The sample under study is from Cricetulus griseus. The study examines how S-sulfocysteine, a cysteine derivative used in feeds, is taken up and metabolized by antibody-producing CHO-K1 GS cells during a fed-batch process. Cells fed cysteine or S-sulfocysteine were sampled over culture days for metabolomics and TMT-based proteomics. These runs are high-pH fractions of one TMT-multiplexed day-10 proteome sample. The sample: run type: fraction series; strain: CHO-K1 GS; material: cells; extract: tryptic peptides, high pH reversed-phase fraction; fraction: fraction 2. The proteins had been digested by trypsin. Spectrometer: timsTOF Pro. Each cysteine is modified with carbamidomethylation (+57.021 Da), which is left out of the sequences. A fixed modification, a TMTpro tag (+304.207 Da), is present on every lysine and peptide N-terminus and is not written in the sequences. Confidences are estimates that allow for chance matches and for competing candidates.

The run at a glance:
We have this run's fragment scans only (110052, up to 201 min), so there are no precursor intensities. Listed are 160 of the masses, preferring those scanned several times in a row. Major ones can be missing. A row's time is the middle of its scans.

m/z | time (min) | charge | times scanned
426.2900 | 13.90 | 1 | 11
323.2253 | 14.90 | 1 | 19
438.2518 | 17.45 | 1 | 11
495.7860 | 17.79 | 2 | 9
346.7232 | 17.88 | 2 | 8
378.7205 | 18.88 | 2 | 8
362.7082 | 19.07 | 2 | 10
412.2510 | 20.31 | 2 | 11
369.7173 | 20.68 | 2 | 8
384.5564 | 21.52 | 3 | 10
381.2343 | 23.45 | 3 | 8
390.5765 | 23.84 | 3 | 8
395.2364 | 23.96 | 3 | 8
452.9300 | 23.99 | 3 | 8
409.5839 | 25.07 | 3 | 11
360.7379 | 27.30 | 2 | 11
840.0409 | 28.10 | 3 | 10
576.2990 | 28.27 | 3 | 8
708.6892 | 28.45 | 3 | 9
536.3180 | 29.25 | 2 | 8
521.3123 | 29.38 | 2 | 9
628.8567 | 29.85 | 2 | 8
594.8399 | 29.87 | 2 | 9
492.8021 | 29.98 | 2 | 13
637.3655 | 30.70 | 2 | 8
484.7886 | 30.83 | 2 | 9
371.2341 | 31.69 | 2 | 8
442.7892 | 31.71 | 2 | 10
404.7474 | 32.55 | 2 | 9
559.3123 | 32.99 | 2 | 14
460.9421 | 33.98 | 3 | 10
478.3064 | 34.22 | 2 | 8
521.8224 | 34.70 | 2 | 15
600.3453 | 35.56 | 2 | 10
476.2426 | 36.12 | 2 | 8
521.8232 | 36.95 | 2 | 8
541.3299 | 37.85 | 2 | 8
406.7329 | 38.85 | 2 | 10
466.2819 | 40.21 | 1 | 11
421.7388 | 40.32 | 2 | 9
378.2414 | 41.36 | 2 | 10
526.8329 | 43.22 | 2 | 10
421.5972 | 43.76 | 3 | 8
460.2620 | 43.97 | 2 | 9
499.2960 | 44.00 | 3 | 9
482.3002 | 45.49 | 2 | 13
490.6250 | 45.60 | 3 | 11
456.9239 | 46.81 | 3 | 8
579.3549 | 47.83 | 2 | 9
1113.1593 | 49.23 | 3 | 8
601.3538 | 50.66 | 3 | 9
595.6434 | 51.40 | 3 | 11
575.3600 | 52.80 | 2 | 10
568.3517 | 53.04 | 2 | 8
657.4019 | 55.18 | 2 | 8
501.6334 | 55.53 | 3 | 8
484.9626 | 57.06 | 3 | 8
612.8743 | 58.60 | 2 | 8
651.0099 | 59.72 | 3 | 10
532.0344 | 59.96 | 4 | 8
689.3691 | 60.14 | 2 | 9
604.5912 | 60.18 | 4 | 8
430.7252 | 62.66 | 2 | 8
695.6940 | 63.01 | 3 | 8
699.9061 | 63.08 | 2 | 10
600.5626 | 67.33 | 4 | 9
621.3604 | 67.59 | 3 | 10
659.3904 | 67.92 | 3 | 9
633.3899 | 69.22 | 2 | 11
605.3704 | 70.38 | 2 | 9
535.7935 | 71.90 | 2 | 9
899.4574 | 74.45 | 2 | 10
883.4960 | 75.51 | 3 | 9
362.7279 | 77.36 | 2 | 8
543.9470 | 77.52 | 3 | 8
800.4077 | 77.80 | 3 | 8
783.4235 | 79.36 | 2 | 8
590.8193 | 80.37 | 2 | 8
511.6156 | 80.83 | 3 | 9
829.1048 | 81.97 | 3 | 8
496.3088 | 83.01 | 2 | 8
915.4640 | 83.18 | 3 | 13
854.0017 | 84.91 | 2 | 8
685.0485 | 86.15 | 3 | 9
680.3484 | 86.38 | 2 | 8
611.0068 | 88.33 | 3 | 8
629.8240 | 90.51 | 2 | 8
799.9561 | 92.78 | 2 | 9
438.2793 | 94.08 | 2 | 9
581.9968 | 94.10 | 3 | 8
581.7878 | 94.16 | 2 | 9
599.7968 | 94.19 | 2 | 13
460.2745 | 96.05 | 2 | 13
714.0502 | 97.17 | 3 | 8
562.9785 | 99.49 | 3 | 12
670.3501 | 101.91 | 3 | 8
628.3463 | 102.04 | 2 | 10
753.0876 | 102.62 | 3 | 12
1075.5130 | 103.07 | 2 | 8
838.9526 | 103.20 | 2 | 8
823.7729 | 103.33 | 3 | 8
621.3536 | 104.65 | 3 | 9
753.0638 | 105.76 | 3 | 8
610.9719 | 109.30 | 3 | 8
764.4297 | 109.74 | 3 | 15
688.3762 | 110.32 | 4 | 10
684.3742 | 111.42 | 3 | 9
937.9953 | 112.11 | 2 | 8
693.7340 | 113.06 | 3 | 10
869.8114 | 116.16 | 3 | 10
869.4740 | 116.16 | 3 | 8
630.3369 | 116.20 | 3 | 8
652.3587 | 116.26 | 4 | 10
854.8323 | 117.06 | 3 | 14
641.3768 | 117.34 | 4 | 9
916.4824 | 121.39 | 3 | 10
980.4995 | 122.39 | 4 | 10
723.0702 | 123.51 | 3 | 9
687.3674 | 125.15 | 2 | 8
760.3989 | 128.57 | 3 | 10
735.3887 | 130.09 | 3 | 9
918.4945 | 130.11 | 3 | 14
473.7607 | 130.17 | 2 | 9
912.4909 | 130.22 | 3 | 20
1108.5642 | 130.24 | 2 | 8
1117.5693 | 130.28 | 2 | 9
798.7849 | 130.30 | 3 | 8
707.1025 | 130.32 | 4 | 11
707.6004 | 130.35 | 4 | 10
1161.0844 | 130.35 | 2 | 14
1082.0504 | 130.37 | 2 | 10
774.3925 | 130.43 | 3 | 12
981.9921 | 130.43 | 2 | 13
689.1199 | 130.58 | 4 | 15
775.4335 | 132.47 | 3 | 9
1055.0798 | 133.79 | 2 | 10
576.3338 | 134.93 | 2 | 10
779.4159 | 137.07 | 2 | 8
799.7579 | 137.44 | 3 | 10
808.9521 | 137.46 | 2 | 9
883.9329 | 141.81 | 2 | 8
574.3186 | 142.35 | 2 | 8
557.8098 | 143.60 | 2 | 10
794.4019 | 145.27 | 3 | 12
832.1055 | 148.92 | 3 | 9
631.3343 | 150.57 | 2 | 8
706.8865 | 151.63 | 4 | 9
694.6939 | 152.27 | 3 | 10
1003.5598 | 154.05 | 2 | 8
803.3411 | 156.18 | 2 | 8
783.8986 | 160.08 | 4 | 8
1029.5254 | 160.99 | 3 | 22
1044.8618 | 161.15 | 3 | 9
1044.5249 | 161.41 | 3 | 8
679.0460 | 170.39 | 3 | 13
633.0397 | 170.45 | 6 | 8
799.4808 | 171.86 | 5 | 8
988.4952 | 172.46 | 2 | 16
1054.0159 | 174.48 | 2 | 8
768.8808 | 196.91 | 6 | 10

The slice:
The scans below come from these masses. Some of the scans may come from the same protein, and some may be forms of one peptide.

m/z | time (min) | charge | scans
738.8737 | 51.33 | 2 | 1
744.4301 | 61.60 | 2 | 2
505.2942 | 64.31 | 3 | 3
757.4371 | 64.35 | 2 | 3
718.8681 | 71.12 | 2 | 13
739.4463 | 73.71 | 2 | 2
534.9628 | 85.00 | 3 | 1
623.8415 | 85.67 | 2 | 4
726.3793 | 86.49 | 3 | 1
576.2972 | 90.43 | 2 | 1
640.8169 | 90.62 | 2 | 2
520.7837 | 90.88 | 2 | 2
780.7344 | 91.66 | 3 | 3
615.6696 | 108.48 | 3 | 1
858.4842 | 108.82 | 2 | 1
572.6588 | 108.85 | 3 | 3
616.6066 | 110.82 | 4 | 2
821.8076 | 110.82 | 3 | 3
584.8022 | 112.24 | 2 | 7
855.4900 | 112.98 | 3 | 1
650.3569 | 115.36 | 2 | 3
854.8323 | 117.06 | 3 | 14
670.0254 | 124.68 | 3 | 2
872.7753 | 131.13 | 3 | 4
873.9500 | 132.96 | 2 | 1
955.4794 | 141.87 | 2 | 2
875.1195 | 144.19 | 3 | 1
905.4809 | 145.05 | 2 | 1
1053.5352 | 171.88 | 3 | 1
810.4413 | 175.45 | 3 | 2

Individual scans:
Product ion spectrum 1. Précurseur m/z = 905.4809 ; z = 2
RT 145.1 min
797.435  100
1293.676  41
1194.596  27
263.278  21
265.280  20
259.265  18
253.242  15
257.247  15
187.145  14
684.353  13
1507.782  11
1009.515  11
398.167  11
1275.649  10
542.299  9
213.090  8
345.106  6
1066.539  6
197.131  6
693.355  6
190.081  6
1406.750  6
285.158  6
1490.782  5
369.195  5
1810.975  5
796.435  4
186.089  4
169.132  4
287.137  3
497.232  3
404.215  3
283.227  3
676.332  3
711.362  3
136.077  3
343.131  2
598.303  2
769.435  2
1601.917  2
Peptide: SYELPDGQVITIGN, probability 0.99
From: Actin, cytoplasmic 1 (ACTB, P48975)
Peak assignments:
- imm Y, 136.077
- internal GQ, 186.089
- y2, 190.081
- y3-H2O, 285.158
- internal PDGQ, 398.167
- y4, 404.215
- internal PDGQV, 497.232
- b3, 684.353
- b4, 797.435
- b6, 1009.515
- b7, 1066.539
- b8, 1194.596
- b9-H2O, 1275.649
- b9, 1293.676
- b10, 1406.750
- b11-NH3, 1490.782
- b11, 1507.782

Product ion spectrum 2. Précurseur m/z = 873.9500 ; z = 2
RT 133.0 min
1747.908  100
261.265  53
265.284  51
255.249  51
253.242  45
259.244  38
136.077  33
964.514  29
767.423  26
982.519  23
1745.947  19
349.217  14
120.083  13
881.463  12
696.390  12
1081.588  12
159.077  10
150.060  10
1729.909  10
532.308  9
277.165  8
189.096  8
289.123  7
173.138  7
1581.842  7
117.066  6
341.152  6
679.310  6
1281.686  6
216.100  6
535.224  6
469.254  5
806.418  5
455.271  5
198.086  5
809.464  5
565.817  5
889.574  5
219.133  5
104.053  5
Peptide: DLYANTVLSGGTTM, probability 0.99
From: Actin, cytoplasmic 1 (ACTB, P48975)
Peak assignments:
- imm M, 104.053
- imm Y, 136.077
- y1, 150.060
- internal GGT-H2O, 198.086
- internal GGT, 216.100
- y6-H2O, 535.224
- b3, 696.390
- b4, 767.423
- b5, 881.463
- b6-H2O, 964.514
- b6, 982.519
- b7, 1081.588
- b9, 1281.686

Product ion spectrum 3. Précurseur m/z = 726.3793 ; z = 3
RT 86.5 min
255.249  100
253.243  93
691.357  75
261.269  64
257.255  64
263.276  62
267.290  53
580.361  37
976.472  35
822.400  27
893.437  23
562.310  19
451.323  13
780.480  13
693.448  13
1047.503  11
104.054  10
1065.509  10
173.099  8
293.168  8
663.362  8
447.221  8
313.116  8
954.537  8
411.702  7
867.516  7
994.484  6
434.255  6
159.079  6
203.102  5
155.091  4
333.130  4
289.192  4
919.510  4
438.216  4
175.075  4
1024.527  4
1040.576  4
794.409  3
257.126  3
Peptide: EQEMATAASSSSLEK, probability 0.99
From: Actin, cytoplasmic 1 (ACTB, P48975)
Peak assignments:
- imm M, 104.054
- b1, 434.255
- y1, 451.323
- b2, 562.310
- y2, 580.361
- a3, 663.362
- b3, 691.357
- y3, 693.448
- y4, 780.480
- a4, 794.409
- b4, 822.400
- y5, 867.516
- b5, 893.437
- y6, 954.537
- b6-H2O, 976.472
- b6, 994.484
- b7-H2O, 1047.503
- b7, 1065.509

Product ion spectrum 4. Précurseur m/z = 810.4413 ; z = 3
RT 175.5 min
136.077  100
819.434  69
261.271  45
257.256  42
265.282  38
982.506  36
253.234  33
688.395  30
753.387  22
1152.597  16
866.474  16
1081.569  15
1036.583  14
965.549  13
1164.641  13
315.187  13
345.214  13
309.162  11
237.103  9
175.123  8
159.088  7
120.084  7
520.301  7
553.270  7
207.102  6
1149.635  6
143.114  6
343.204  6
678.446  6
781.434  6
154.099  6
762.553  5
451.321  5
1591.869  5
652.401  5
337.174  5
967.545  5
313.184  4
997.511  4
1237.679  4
Peptide: NTPAMYVAIQAVLSLYASGR, probability 0.99
From: Actin, cytoplasmic 1 (ACTB, P48975)
Peak assignments:
- imm Y, 136.077
- b2, 520.301
- y5, 553.270
- b4, 688.395
- y7, 753.387
- b5, 819.434
- y8, 866.474
- y9, 965.549
- b6, 982.506
- y19-NH3^2, 997.511
- y10, 1036.583
- b7, 1081.569
- b8, 1152.597
- y11, 1164.641

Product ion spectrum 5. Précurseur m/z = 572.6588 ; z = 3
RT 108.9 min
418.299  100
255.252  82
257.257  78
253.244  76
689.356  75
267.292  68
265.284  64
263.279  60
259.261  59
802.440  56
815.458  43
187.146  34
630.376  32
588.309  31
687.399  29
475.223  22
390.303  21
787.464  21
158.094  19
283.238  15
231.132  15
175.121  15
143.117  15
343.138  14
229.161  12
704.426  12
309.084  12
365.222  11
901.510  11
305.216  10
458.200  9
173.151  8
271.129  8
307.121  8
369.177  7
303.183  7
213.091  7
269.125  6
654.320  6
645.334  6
Peptide: LPDGQVITIGNER, probability 0.99
From: Actin, cytoplasmic 1 (ACTB, P48975)
Peak assignments:
- y1-NH3, 158.094
- y1, 175.121
- whole tag, 305.216
- a1, 390.303
- b1, 418.299
- y4-NH3, 458.200
- y4, 475.223
- y5, 588.309
- b3, 630.376
- b4, 687.399
- y6, 689.356
- a5, 787.464
- y7, 802.440
- b5, 815.458
- y8, 901.510

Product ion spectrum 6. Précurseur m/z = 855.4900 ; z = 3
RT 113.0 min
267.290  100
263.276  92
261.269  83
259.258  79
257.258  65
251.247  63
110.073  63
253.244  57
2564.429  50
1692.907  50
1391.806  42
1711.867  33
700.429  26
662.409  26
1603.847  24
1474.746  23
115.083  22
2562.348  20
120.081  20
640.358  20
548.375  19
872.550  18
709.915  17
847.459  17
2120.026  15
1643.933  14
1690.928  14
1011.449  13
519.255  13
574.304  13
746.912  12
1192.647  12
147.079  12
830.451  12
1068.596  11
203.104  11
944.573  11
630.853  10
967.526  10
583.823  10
Peptide: VAPEEHPTLLTEAPLNPK, probability 0.90
From: a variant or close relative of Actin, cytoplasmic 1 (ACTB, P48975)
Peak assignments:
- imm H, 110.073
- y2, 548.375
- b8-H2O^2, 574.304
- b9-H2O^2, 630.853
- y3, 662.409
- y10^2, 700.429
- b11^2, 746.912
- b5, 830.451
- y5, 872.550
- b6, 967.526
- b10, 1391.806
- b12-H2O, 1603.847
- b13, 1692.907

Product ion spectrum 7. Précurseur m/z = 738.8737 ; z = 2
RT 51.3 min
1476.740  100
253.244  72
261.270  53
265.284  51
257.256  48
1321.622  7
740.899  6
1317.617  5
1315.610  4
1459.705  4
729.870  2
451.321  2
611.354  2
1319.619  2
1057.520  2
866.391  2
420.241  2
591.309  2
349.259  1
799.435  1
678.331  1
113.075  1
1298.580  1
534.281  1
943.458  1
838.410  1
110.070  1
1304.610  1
Peptide: DNGSGMCK, probability 0.85 / other, probability 0.15
From: Actin, cytoplasmic 1 (ACTB, P48975)
Peak assignments:
- b1, 420.241
- y1, 451.321
- b2, 534.281
- b3, 591.309
- y2, 611.354
- b4, 678.331
- parent-H2O^2, 729.870
- a6, 838.410
- b6, 866.391
- y6, 943.458
- y7, 1057.520
- parent, 1476.740

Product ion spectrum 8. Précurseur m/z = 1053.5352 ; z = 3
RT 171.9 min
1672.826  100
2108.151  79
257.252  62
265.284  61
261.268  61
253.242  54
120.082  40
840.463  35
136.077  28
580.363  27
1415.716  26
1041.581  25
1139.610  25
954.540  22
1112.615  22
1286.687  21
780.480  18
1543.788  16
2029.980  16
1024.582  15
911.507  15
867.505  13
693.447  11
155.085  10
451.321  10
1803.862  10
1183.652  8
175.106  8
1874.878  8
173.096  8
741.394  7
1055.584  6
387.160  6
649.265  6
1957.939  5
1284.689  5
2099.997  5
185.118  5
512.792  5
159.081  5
Compared with scan 3, the neutral mass is about 981.47 Da heavier. Recurring here: scan 3's y1, y2, y3, y4, y5 and y6. Moved by the same mass: scan 3's b1 to 1415.716 (b9 here), b2 to 1543.788 (b10 here), b3 to 1672.826 (b11 here), b4 to 1803.862 (b12 here).
Peptide: LCYVALDFEQEMATAASSSSLEK, probability 0.99
From: Actin, cytoplasmic 1 (ACTB, P48975)
Peak assignments:
- imm F, 120.082
- imm Y, 136.077
- y1, 451.321
- y2, 580.363
- y3, 693.447
- b3, 741.394
- y4, 780.480
- b4, 840.463
- y5, 867.505
- b5, 911.507
- y6, 954.540
- b6, 1024.582
- y7, 1041.581
- y8, 1112.615
- b7, 1139.610
- y9, 1183.652
- y10, 1284.689
- b8, 1286.687
- b9, 1415.716
- b10, 1543.788
- b11, 1672.826
- b12, 1803.862
- b14-H2O, 1957.939
- b15-NH3, 2029.980
- b16-H2O, 2099.997

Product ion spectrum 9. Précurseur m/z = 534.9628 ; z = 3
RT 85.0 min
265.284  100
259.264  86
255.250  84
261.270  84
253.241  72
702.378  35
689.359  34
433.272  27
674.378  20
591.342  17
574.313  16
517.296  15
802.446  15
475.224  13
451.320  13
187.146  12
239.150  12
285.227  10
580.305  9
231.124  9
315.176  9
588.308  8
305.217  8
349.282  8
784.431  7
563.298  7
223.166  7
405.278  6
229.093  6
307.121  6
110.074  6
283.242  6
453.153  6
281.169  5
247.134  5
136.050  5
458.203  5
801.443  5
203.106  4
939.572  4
Relative to scan 5, the neutral mass is about 113.09 Da lighter. Shared peaks include scan 5's y4, y5, y6 and y7. Shifted by that mass: scan 5's b3 to 517.296 (b2 here), b4 to 574.313 (b3 here), b5 to 702.378 (b4 here).
Peptide: PDGQVITIGNER, probability 0.99
From: Actin, cytoplasmic 1 (ACTB, P48975)
Peak assignments:
- whole tag, 305.217
- y4-NH3, 458.203
- y4, 475.224
- b2, 517.296
- b3, 574.313
- y5, 588.308
- a4, 674.378
- y6, 689.359
- b4, 702.378
- b5-NH3, 784.431
- b5, 801.443
- y7, 802.446

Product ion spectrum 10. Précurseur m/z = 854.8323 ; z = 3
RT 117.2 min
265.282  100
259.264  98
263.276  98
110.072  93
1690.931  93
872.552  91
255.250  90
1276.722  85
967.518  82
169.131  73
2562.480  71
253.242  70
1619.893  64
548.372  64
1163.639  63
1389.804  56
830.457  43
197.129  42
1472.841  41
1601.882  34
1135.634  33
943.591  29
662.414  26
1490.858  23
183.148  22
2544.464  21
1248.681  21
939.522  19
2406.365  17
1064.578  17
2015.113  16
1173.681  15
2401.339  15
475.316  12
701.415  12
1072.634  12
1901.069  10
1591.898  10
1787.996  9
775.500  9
Peptide: VAPEEHPVLLTEAPLNPK, probability 0.99
From: Actin, cytoplasmic 1 (ACTB, P48975)
Peak assignments:
- imm H, 110.072
- internal PV, 197.129
- b2, 475.316
- y2, 548.372
- y3, 662.414
- b4, 701.415
- y4, 775.500
- b5, 830.457
- y5, 872.552
- a6, 939.522
- y6, 943.591
- b6, 967.518
- b7, 1064.578
- y7, 1072.634
- b8, 1163.639
- y8, 1173.681
- b9, 1276.722
- b10, 1389.804
- b11-H2O, 1472.841
- b11, 1490.858
- a12, 1591.898
- b12-H2O, 1601.882
- b12, 1619.893
- b13, 1690.931
- b14, 1787.996
- b15, 1901.069
- b16, 2015.113
- parent, 2562.480

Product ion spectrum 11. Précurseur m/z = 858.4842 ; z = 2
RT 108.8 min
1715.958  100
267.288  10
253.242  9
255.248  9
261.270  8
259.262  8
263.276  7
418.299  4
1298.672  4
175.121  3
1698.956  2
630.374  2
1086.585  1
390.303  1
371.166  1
The same neutral mass as scan 5, in a different charge state and at about the same time. Recurring here: that scan's b1, b3 and y1.
Peptide: LPDGQVITIGNER, probability 0.85 / other, probability 0.15
From: Actin, cytoplasmic 1 (ACTB, P48975)
Peak assignments:
- y1, 175.121
- a1, 390.303
- b1, 418.299
- b3, 630.374
- y10, 1086.585
- y12, 1298.672
- parent, 1715.958

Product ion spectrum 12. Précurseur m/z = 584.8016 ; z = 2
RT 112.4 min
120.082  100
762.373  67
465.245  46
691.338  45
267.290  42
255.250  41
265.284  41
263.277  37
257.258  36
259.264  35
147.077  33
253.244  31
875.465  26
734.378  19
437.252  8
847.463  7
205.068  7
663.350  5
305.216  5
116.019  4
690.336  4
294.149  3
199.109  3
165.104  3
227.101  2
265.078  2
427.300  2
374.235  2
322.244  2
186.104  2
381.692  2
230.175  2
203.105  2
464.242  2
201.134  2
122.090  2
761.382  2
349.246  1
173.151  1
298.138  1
Peptide: CPEALFQ, probability 0.45 / CPEAIFQ, probability 0.45
From: Actin, cytoplasmic 1 (ACTB, P48975)
Peak assignments (first sequence):
- imm F, 120.082
- y1, 147.077
- internal PE-CO, 199.109
- internal PE, 227.101
- y2, 294.149
- internal PEA, 298.138
- whole tag, 305.216
- a1, 437.252
- b1, 465.245
- a3, 663.350
- b3, 691.338
- b4, 762.373
- a5, 847.463
- b5, 875.465

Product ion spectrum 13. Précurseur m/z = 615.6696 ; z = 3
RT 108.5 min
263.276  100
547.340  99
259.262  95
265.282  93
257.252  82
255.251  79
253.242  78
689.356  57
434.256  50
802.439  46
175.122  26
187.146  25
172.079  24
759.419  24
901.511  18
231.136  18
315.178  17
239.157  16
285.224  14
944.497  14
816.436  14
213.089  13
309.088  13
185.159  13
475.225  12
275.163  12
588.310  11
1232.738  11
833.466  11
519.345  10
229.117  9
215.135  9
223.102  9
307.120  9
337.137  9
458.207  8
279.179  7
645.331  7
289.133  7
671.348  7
Compared with scan 5, this peptide measures about 129.03 Da heavier. Recurring here: that scan's y4, y5, y6, y7 and y8. Shifted by that mass: scan 5's b1 to 547.340 (b2 here), b3 to 759.419 (b4 here), b4 to 816.436 (b5 here), b5 to 944.497 (b6 here).
Peptide: ELPDGQVITIGNER, probability 0.99
From: Actin, cytoplasmic 1 (ACTB, P48975)
Peak assignments:
- b1, 434.256
- y4, 475.225
- a2, 519.345
- b2, 547.340
- y5, 588.310
- y6-H2O, 671.348
- y6, 689.356
- b4, 759.419
- y7, 802.439
- b5, 816.436
- y8, 901.511
- b6, 944.497

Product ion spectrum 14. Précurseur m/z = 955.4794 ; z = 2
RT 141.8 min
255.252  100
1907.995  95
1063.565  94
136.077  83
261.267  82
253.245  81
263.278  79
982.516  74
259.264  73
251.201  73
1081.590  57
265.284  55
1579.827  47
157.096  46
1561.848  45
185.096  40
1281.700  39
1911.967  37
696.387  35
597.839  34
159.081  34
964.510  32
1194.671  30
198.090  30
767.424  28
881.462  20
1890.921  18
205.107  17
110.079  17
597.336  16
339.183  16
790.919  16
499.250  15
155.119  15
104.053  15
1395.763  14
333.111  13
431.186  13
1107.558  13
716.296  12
Relative to scan 2, this peptide measures about 163.06 Da heavier. The peaks in common include scan 2's b3, b4, b5, b6, b7 and b9.
Peptide: DLYANTVLSGGTTMY, probability 0.99
From: Actin, cytoplasmic 1 (ACTB, P48975)
Peak assignments:
- imm M, 104.053
- imm Y, 136.077
- b3, 696.387
- y7, 716.296
- b4, 767.424
- b5, 881.462
- b6-H2O, 964.510
- b6, 982.516
- b7-H2O, 1063.565
- b7, 1081.590
- b8, 1194.671
- b9, 1281.700
- b11, 1395.763
- b13-H2O, 1579.827

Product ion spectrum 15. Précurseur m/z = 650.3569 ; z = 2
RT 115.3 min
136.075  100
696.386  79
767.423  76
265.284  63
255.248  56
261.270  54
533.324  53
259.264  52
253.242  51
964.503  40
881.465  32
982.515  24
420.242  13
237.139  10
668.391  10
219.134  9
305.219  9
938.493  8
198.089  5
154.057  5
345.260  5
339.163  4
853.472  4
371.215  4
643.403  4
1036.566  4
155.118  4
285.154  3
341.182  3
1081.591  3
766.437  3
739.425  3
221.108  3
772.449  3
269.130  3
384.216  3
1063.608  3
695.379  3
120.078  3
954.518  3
Against scan 2, the neutral mass is about 447.19 Da lighter. Shared peaks include that scan's b3, b4, b5, b6 and b7.
Peptide: DLYANTVLS, probability 0.99
From: Actin, cytoplasmic 1 (ACTB, P48975)
Peak assignments:
- imm Y, 136.075
- y2, 219.134
- b1, 420.242
- b2, 533.324
- a3, 668.391
- b3, 696.386
- a4, 739.425
- b4, 767.423
- a5, 853.472
- b5, 881.465
- a6, 954.518
- b6-H2O, 964.503
- b6, 982.515
- b7, 1081.591

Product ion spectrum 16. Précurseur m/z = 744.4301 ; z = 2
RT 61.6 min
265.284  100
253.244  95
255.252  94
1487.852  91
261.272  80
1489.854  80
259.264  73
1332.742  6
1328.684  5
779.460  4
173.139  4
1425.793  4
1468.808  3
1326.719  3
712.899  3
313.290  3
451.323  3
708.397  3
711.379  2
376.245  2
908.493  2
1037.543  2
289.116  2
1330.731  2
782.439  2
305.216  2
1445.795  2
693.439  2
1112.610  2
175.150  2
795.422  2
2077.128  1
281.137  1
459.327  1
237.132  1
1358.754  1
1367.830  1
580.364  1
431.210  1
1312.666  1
Relative to scan 3, this peptide measures about 689.27 Da lighter. The peaks in common include that scan's y1, y2 and y3. Shifted by that mass: scan 3's b7 to 376.245 (b1 here).
Peptide: AASSSSLEK, probability 0.65 / other, probability 0.35
From: Actin, cytoplasmic 1 (ACTB, P48975), if the peptide is right
Peak assignments:
- whole tag, 305.216
- b1, 376.245
- y1, 451.323
- y2, 580.364
- y3, 693.439
- b5, 708.397
- b6, 795.422
- b7, 908.493
- b8, 1037.543
- y8, 1112.610
- parent, 1487.852

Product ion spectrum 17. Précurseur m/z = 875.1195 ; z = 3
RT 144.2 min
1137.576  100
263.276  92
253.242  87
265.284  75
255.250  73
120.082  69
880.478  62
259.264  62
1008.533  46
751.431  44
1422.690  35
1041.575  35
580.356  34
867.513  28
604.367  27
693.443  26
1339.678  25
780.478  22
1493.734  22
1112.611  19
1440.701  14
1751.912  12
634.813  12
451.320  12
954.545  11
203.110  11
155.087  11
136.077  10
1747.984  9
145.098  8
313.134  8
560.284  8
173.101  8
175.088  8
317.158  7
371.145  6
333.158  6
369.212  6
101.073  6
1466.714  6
Relative to scan 3, the neutral mass is about 446.22 Da heavier. Shared peaks include that scan's y1, y3, y4, y5 and y6. Moved by the same mass: scan 3's b1 to 880.478 (b5 here), b2 to 1008.533 (b6 here), b3 to 1137.576 (b7 here), b6 to 1440.701 (b10 here).
Peptide: ALDFEQEMATAASSSSLEK, probability 0.99
From: Actin, cytoplasmic 1 (ACTB, P48975)
Peak assignments:
- imm F, 120.082
- y1, 451.320
- b3, 604.367
- y3, 693.443
- b4, 751.431
- y4, 780.478
- y5, 867.513
- b5, 880.478
- y6, 954.545
- b6, 1008.533
- y7, 1041.575
- y8, 1112.611
- b7, 1137.576
- b10-H2O, 1422.690
- b10, 1440.701
- b11-H2O, 1493.734

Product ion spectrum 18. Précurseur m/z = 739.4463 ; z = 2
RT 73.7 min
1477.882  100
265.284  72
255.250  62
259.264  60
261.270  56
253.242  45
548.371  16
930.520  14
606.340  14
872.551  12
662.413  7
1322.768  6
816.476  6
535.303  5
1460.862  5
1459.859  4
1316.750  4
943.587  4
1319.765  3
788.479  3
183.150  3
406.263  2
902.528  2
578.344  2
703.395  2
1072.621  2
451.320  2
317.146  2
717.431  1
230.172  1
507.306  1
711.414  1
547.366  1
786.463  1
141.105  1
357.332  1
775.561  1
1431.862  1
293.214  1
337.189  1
Compared with scan 10, the neutral mass is about 1084.60 Da lighter. The peaks in common include scan 10's y2, y3, y5, y6 and y7. Shifted by that mass: that scan's b11 to 406.263 (b1 here), b12 to 535.303 (b2 here), b13 to 606.340 (b3 here), b14 to 703.395 (b4 here), b15 to 816.476 (b5 here).
Peptide: TEAPLNPK, probability 0.99
From: Actin, cytoplasmic 1 (ACTB, P48975)
Peak assignments:
- b1, 406.263
- y1, 451.320
- a2, 507.306
- b2, 535.303
- y2, 548.371
- a3, 578.344
- b3, 606.340
- y3, 662.413
- b4, 703.395
- a5, 788.479
- b5, 816.476
- y5, 872.551
- a6, 902.528
- b6, 930.520
- y6, 943.587
- y7, 1072.621
- parent, 1477.882

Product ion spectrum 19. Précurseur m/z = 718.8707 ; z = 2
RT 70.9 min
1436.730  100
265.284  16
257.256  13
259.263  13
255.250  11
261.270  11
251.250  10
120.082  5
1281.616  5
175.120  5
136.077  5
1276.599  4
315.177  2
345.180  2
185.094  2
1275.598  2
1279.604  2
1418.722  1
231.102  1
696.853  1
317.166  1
Peptide: GYSFTTTAER, probability 0.60 / other, probability 0.40
From: Actin, cytoplasmic 1 (ACTB, P48975), if the peptide is right
Peak assignments:
- imm F, 120.082
- imm Y, 136.077
- y1, 175.120
- parent, 1436.730

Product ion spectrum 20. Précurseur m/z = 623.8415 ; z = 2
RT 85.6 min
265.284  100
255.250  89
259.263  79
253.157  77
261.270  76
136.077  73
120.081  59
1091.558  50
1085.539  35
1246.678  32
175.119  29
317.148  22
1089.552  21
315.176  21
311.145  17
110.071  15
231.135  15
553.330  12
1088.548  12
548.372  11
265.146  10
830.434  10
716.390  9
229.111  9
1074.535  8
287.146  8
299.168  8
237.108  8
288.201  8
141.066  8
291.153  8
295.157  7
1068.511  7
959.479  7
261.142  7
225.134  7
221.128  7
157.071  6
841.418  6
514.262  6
Peptide: TFYNELR, probability 0.85 / other, probability 0.15
From: Actin, cytoplasmic 1 (ACTB, P48975)
Peak assignments:
- imm F, 120.081
- imm Y, 136.077
- y1, 175.119
- y2, 288.201
- y4-NH3, 514.262
- b2, 553.330
- b3, 716.390
- b4, 830.434
- y6, 841.418
- b5, 959.479
- parent, 1246.678

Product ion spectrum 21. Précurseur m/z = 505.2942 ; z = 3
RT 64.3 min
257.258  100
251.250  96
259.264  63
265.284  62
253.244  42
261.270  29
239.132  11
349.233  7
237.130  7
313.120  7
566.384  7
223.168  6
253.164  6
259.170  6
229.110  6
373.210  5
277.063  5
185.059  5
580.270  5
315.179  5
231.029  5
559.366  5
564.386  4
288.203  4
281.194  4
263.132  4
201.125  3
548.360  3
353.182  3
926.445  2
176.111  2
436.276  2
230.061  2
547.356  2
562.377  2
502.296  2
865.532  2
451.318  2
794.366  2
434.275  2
Peptide: CDVDIRK, probability 0.90
From: Actin, cytoplasmic 1 (ACTB, P48975)
Peak assignments:
- y1, 451.318
- b2, 580.270
- b4, 794.366

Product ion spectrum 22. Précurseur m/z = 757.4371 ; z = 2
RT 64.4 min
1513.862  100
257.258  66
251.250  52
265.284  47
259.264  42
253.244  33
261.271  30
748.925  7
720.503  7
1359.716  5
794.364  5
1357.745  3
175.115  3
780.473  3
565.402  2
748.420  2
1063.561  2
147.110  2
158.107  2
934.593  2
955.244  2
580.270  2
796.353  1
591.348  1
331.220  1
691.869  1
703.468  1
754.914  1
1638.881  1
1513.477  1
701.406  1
Peptide: CDVDIRK, probability 0.90
From: Actin, cytoplasmic 1 (ACTB, P48975)
Peak assignments:
- b2, 580.270
- y3, 720.503
- parent-NH3^2, 748.925
- b4, 794.364
- y5, 934.593
- parent, 1513.862

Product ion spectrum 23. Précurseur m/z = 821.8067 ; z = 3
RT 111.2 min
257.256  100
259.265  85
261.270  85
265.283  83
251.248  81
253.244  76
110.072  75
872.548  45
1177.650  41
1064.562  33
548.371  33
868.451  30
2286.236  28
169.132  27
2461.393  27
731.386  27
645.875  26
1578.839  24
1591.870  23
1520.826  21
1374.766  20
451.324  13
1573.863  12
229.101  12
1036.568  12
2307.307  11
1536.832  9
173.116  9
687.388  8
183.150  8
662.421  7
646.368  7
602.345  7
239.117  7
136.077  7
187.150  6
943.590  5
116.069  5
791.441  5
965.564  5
Compared with scan 10, the neutral mass is about 99.08 Da lighter. Shared peaks include that scan's y2, y3, y5 and y6. Shifted by that mass: that scan's b4 to 602.345 (b3 here), b5 to 731.386 (b4 here), b6 to 868.451 (b5 here), b8 to 1064.562 (b7 here), b9 to 1177.650 (b8 here).
Peptide: APEEHPVLLTEAPLNPK, probability 0.99
From: Actin, cytoplasmic 1 (ACTB, P48975)
Peak assignments:
- imm H, 110.072
- y1, 451.324
- y2, 548.371
- b3, 602.345
- b9^2, 645.875
- y3, 662.421
- b10-H2O^2, 687.388
- b4, 731.386
- b5, 868.451
- y5, 872.548
- y6, 943.590
- a7, 1036.568
- b7, 1064.562
- b8, 1177.650
- b11, 1520.826
- b12-H2O, 1573.863
- b12, 1591.870

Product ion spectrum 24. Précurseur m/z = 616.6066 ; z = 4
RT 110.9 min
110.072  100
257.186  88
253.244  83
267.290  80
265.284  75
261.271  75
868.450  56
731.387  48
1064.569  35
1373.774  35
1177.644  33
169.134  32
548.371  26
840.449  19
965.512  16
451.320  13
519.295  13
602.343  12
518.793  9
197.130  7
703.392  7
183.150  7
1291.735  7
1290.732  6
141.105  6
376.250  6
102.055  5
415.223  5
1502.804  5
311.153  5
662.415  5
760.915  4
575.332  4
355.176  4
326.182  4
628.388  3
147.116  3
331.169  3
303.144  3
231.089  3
Same neutral mass as scan 23, in a different charge state and at about the same time. The peaks in common include that scan's b3, b4, b5, b7, b8, y1, y2 and y3.
Peptide: APEEHPVLLTEAPLNPK, probability 0.99
From: Actin, cytoplasmic 1 (ACTB, P48975)
Peak assignments:
- imm E, 102.055
- imm H, 110.072
- b1, 376.250
- y1, 451.320
- y2, 548.371
- b3, 602.343
- y3, 662.415
- a4, 703.392
- b4, 731.387
- b11^2, 760.915
- a5, 840.449
- b5, 868.450
- b6, 965.512
- b7, 1064.569
- b8, 1177.644
- b9, 1290.732
- b9 iso1, 1291.735
- b10-H2O, 1373.774
- b11-H2O, 1502.804

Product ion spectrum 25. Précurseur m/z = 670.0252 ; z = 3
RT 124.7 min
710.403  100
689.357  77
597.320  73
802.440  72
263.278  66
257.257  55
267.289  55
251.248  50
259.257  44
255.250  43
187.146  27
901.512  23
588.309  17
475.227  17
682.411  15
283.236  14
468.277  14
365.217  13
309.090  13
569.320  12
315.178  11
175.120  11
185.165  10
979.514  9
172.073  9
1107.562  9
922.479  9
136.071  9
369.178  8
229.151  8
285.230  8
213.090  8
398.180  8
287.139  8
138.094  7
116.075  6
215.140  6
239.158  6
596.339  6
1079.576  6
Compared with scan 13, this peptide measures about 163.07 Da heavier. Shared peaks include scan 13's y4, y5, y6, y7 and y8. Moved by the same mass: that scan's b1 to 597.320 (b2 here), b2 to 710.403 (b3 here), b4 to 922.479 (b5 here), b6 to 1107.562 (b7 here).
Peptide: YELPDGQVITIGNER, probability 0.99
From: Actin, cytoplasmic 1 (ACTB, P48975)
Peak assignments:
- internal GN, 172.073
- y1, 175.120
- internal IT, 215.140
- b1, 468.277
- y4, 475.227
- a2, 569.320
- y5, 588.309
- b2, 597.320
- a3, 682.411
- y6, 689.357
- b3, 710.403
- y7, 802.440
- y8, 901.512
- b5, 922.479
- b7, 1107.562

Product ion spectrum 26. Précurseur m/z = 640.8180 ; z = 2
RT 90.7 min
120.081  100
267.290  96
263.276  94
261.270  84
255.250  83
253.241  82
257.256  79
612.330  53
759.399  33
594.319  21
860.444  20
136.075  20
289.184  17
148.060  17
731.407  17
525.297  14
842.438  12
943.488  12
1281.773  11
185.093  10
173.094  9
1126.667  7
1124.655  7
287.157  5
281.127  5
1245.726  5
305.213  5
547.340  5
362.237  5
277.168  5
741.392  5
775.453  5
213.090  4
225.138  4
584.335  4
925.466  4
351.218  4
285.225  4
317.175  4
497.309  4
Peptide: GYSFTTTAE, probability 0.99
From: Actin, cytoplasmic 1 (ACTB, P48975)
Peak assignments:
- imm F, 120.081
- imm Y, 136.075
- y1, 148.060
- whole tag, 305.213
- b1, 362.237
- a2, 497.309
- b2, 525.297
- a3, 584.335
- b3-H2O, 594.319
- b3, 612.330
- a4, 731.407
- b4-H2O, 741.392
- b4, 759.399
- b5-H2O, 842.438
- b5, 860.444
- b6-H2O, 943.488

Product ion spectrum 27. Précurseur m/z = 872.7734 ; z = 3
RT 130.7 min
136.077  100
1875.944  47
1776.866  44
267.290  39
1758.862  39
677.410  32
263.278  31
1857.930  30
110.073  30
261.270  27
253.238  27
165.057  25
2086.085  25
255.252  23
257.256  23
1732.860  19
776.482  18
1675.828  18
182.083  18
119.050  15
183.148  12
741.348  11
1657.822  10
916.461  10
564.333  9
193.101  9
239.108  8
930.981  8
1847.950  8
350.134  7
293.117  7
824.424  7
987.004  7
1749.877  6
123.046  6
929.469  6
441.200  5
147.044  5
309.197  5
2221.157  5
Peptide: TTGIVMDSGDGVTHTVPIYEGY, probability 0.80 / other, probability 0.20
From: Actin, cytoplasmic 1 (ACTB, P48975), if the peptide is right
Peak assignments:
- imm H, 110.073
- imm Y, 136.077
- y1, 182.083
- y3-H2O, 350.134
- b3, 564.333
- b4, 677.410
- y6, 741.348
- b5, 776.482
- b16-H2O^2, 929.469
- b17^2, 987.004
- b14-H2O, 1657.822
- b14, 1675.828
- b15-H2O, 1758.862
- b15, 1776.866
- a16, 1847.950
- b16-H2O, 1857.930
- b16, 1875.944
- b18, 2086.085

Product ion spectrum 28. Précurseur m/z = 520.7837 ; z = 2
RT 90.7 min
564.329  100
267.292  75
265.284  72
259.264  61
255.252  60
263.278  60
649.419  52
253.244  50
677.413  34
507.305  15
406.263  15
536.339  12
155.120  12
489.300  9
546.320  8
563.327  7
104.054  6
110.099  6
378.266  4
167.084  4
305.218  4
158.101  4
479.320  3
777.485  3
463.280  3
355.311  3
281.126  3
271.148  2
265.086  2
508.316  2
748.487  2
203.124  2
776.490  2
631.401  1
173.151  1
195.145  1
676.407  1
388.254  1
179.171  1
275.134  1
Peptide: TTGIVMD, probability 0.95
From: Actin, cytoplasmic 1 (ACTB, P48975)
Peak assignments:
- imm M, 104.054
- y2, 265.086
- a1, 378.266
- b1, 406.263
- a2, 479.320
- b2-H2O, 489.300
- b2, 507.305
- a3, 536.339
- b3-H2O, 546.320
- b3, 564.329
- a4, 649.419
- b4, 677.413
- a5, 748.487
- b5, 776.490

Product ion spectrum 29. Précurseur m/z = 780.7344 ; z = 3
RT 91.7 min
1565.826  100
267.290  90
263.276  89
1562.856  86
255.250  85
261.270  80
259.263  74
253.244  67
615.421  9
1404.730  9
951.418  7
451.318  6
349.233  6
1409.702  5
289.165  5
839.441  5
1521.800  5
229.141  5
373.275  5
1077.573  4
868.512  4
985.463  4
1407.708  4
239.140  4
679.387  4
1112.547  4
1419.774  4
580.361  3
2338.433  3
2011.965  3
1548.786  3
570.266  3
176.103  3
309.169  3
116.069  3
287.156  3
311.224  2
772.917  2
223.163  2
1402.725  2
Peptide: FEQEM(ox)ATAASSSSLEK, probability 0.45 / other, probability 0.55
From: Actin, cytoplasmic 1 (ACTB, P48975), if the peptide is right
Peak assignments:
- y1, 451.318
- y2, 580.361
- b5, 985.463

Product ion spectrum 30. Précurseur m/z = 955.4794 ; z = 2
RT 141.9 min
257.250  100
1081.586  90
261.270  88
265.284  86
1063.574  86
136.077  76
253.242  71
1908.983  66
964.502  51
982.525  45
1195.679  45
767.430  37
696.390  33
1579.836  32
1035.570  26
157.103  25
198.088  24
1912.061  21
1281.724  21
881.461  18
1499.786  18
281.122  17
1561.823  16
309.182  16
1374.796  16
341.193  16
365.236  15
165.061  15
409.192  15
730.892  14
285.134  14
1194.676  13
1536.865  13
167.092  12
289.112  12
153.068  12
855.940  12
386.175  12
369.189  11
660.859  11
The same precursor as scan 14 and at about the same time. Shared peaks include scan 14's b3, b4, b5, b6, b7, b8 and b9.
Peptide: DLYANTVLSGGTTMY, probability 0.99
From: Actin, cytoplasmic 1 (ACTB, P48975)
Peak assignments:
- imm Y, 136.077
- b3, 696.390
- b4, 767.430
- b5, 881.461
- b6-H2O, 964.502
- b6, 982.525
- b7-H2O, 1063.574
- b7, 1081.586
- b8, 1194.676
- b9, 1281.724
- b13-H2O, 1579.836

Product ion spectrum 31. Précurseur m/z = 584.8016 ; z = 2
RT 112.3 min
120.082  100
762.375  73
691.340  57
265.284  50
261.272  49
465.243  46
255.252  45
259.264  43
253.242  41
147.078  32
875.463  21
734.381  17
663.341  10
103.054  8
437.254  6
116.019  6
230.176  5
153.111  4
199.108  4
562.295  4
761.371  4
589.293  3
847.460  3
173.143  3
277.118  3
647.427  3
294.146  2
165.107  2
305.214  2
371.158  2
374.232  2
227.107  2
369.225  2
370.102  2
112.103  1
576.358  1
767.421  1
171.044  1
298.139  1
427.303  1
Peptide: CPEALFQ, probability 0.50 / CPEAIFQ, probability 0.50
From: Actin, cytoplasmic 1 (ACTB, P48975)
Peak assignments (first sequence):
- imm F, 120.082
- y1, 147.078
- y2-NH3, 277.118
- y2, 294.146
- internal PEA, 298.139
- whole tag, 305.214
- a1, 437.254
- b1, 465.243
- b2, 562.295
- y5-H2O, 589.293
- a3, 663.341
- b3, 691.340
- a4, 734.381
- b4, 762.375
- b5, 875.463

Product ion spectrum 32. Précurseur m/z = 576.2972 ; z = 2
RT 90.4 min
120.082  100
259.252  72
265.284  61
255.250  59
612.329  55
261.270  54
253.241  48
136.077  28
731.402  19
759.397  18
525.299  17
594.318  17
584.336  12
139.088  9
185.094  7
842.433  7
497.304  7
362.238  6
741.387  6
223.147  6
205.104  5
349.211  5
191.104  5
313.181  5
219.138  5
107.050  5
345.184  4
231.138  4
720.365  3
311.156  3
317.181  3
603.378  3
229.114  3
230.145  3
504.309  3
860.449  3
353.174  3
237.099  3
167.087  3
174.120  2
Compared with scan 26, this peptide measures about 129.04 Da lighter. The peaks in common include that scan's b1, b2, b3, b4 and b5.
Peptide: GYSFTTTA, probability 0.99
From: Actin, cytoplasmic 1 (ACTB, P48975)
Peak assignments:
- imm F, 120.082
- imm Y, 136.077
- y2, 191.104
- b1, 362.238
- a2, 497.304
- b2, 525.299
- a3, 584.336
- b3-H2O, 594.318
- b3, 612.329
- a4, 731.402
- b4-H2O, 741.387
- b4, 759.397
- b5-H2O, 842.433
- b5, 860.449

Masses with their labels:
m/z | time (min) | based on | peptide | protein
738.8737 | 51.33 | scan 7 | DNGSGMCK | ACTB
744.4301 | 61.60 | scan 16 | AASSSSLEK (uncertain) | ACTB, if the peptide is right
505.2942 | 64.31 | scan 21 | CDVDIRK | ACTB
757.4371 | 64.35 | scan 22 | CDVDIRK | ACTB
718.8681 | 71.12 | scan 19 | GYSFTTTAER (uncertain) | ACTB, if the peptide is right
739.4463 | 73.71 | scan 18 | TEAPLNPK | ACTB
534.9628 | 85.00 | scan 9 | PDGQVITIGNER | ACTB
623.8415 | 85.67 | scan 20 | TFYNELR | ACTB
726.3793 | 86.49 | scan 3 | EQEMATAASSSSLEK | ACTB
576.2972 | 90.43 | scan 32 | GYSFTTTA | ACTB
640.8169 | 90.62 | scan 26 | GYSFTTTAE | ACTB
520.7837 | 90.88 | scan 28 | TTGIVMD | ACTB
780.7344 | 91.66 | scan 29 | FEQEM(ox)ATAASSSSLEK (only a guess) | ACTB, if the peptide is right
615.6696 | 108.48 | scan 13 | ELPDGQVITIGNER | ACTB
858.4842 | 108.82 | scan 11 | LPDGQVITIGNER | ACTB
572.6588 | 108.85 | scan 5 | LPDGQVITIGNER | ACTB
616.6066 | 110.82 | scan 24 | APEEHPVLLTEAPLNPK | ACTB
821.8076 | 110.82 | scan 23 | APEEHPVLLTEAPLNPK | ACTB
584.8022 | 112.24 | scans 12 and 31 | CPEALFQ (I or L uncertain) | ACTB
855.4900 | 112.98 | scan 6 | VAPEEHPTLLTEAPLNPK | a variant or close relative of ACTB
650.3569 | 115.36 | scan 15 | DLYANTVLS | ACTB
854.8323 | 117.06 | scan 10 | VAPEEHPVLLTEAPLNPK | ACTB
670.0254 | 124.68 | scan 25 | YELPDGQVITIGNER | ACTB
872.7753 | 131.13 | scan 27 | TTGIVMDSGDGVTHTVPIYEGY (uncertain) | ACTB, if the peptide is right
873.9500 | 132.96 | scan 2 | DLYANTVLSGGTTM | ACTB
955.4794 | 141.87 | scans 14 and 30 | DLYANTVLSGGTTMY | ACTB
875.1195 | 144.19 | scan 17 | ALDFEQEMATAASSSSLEK | ACTB
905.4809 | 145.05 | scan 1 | SYELPDGQVITIGN | ACTB
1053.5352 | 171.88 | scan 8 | LCYVALDFEQEMATAASSSSLEK | ACTB
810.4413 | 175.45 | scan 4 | NTPAMYVAIQAVLSLYASGR | ACTB

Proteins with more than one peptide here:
- Scans 1, 2, 3, 4, 5, 6, 7, 8, 9, 10, 11, 12, 13, 14, 15, 17, 18, 20, 21, 22, 23, 24, 25, 26, 28, 30, 31 and 32: 23 peptides of Actin, cytoplasmic 1 (ACTB, P48975) or of its close relatives. Scans 16, 19, 27 and 29 may belong here too.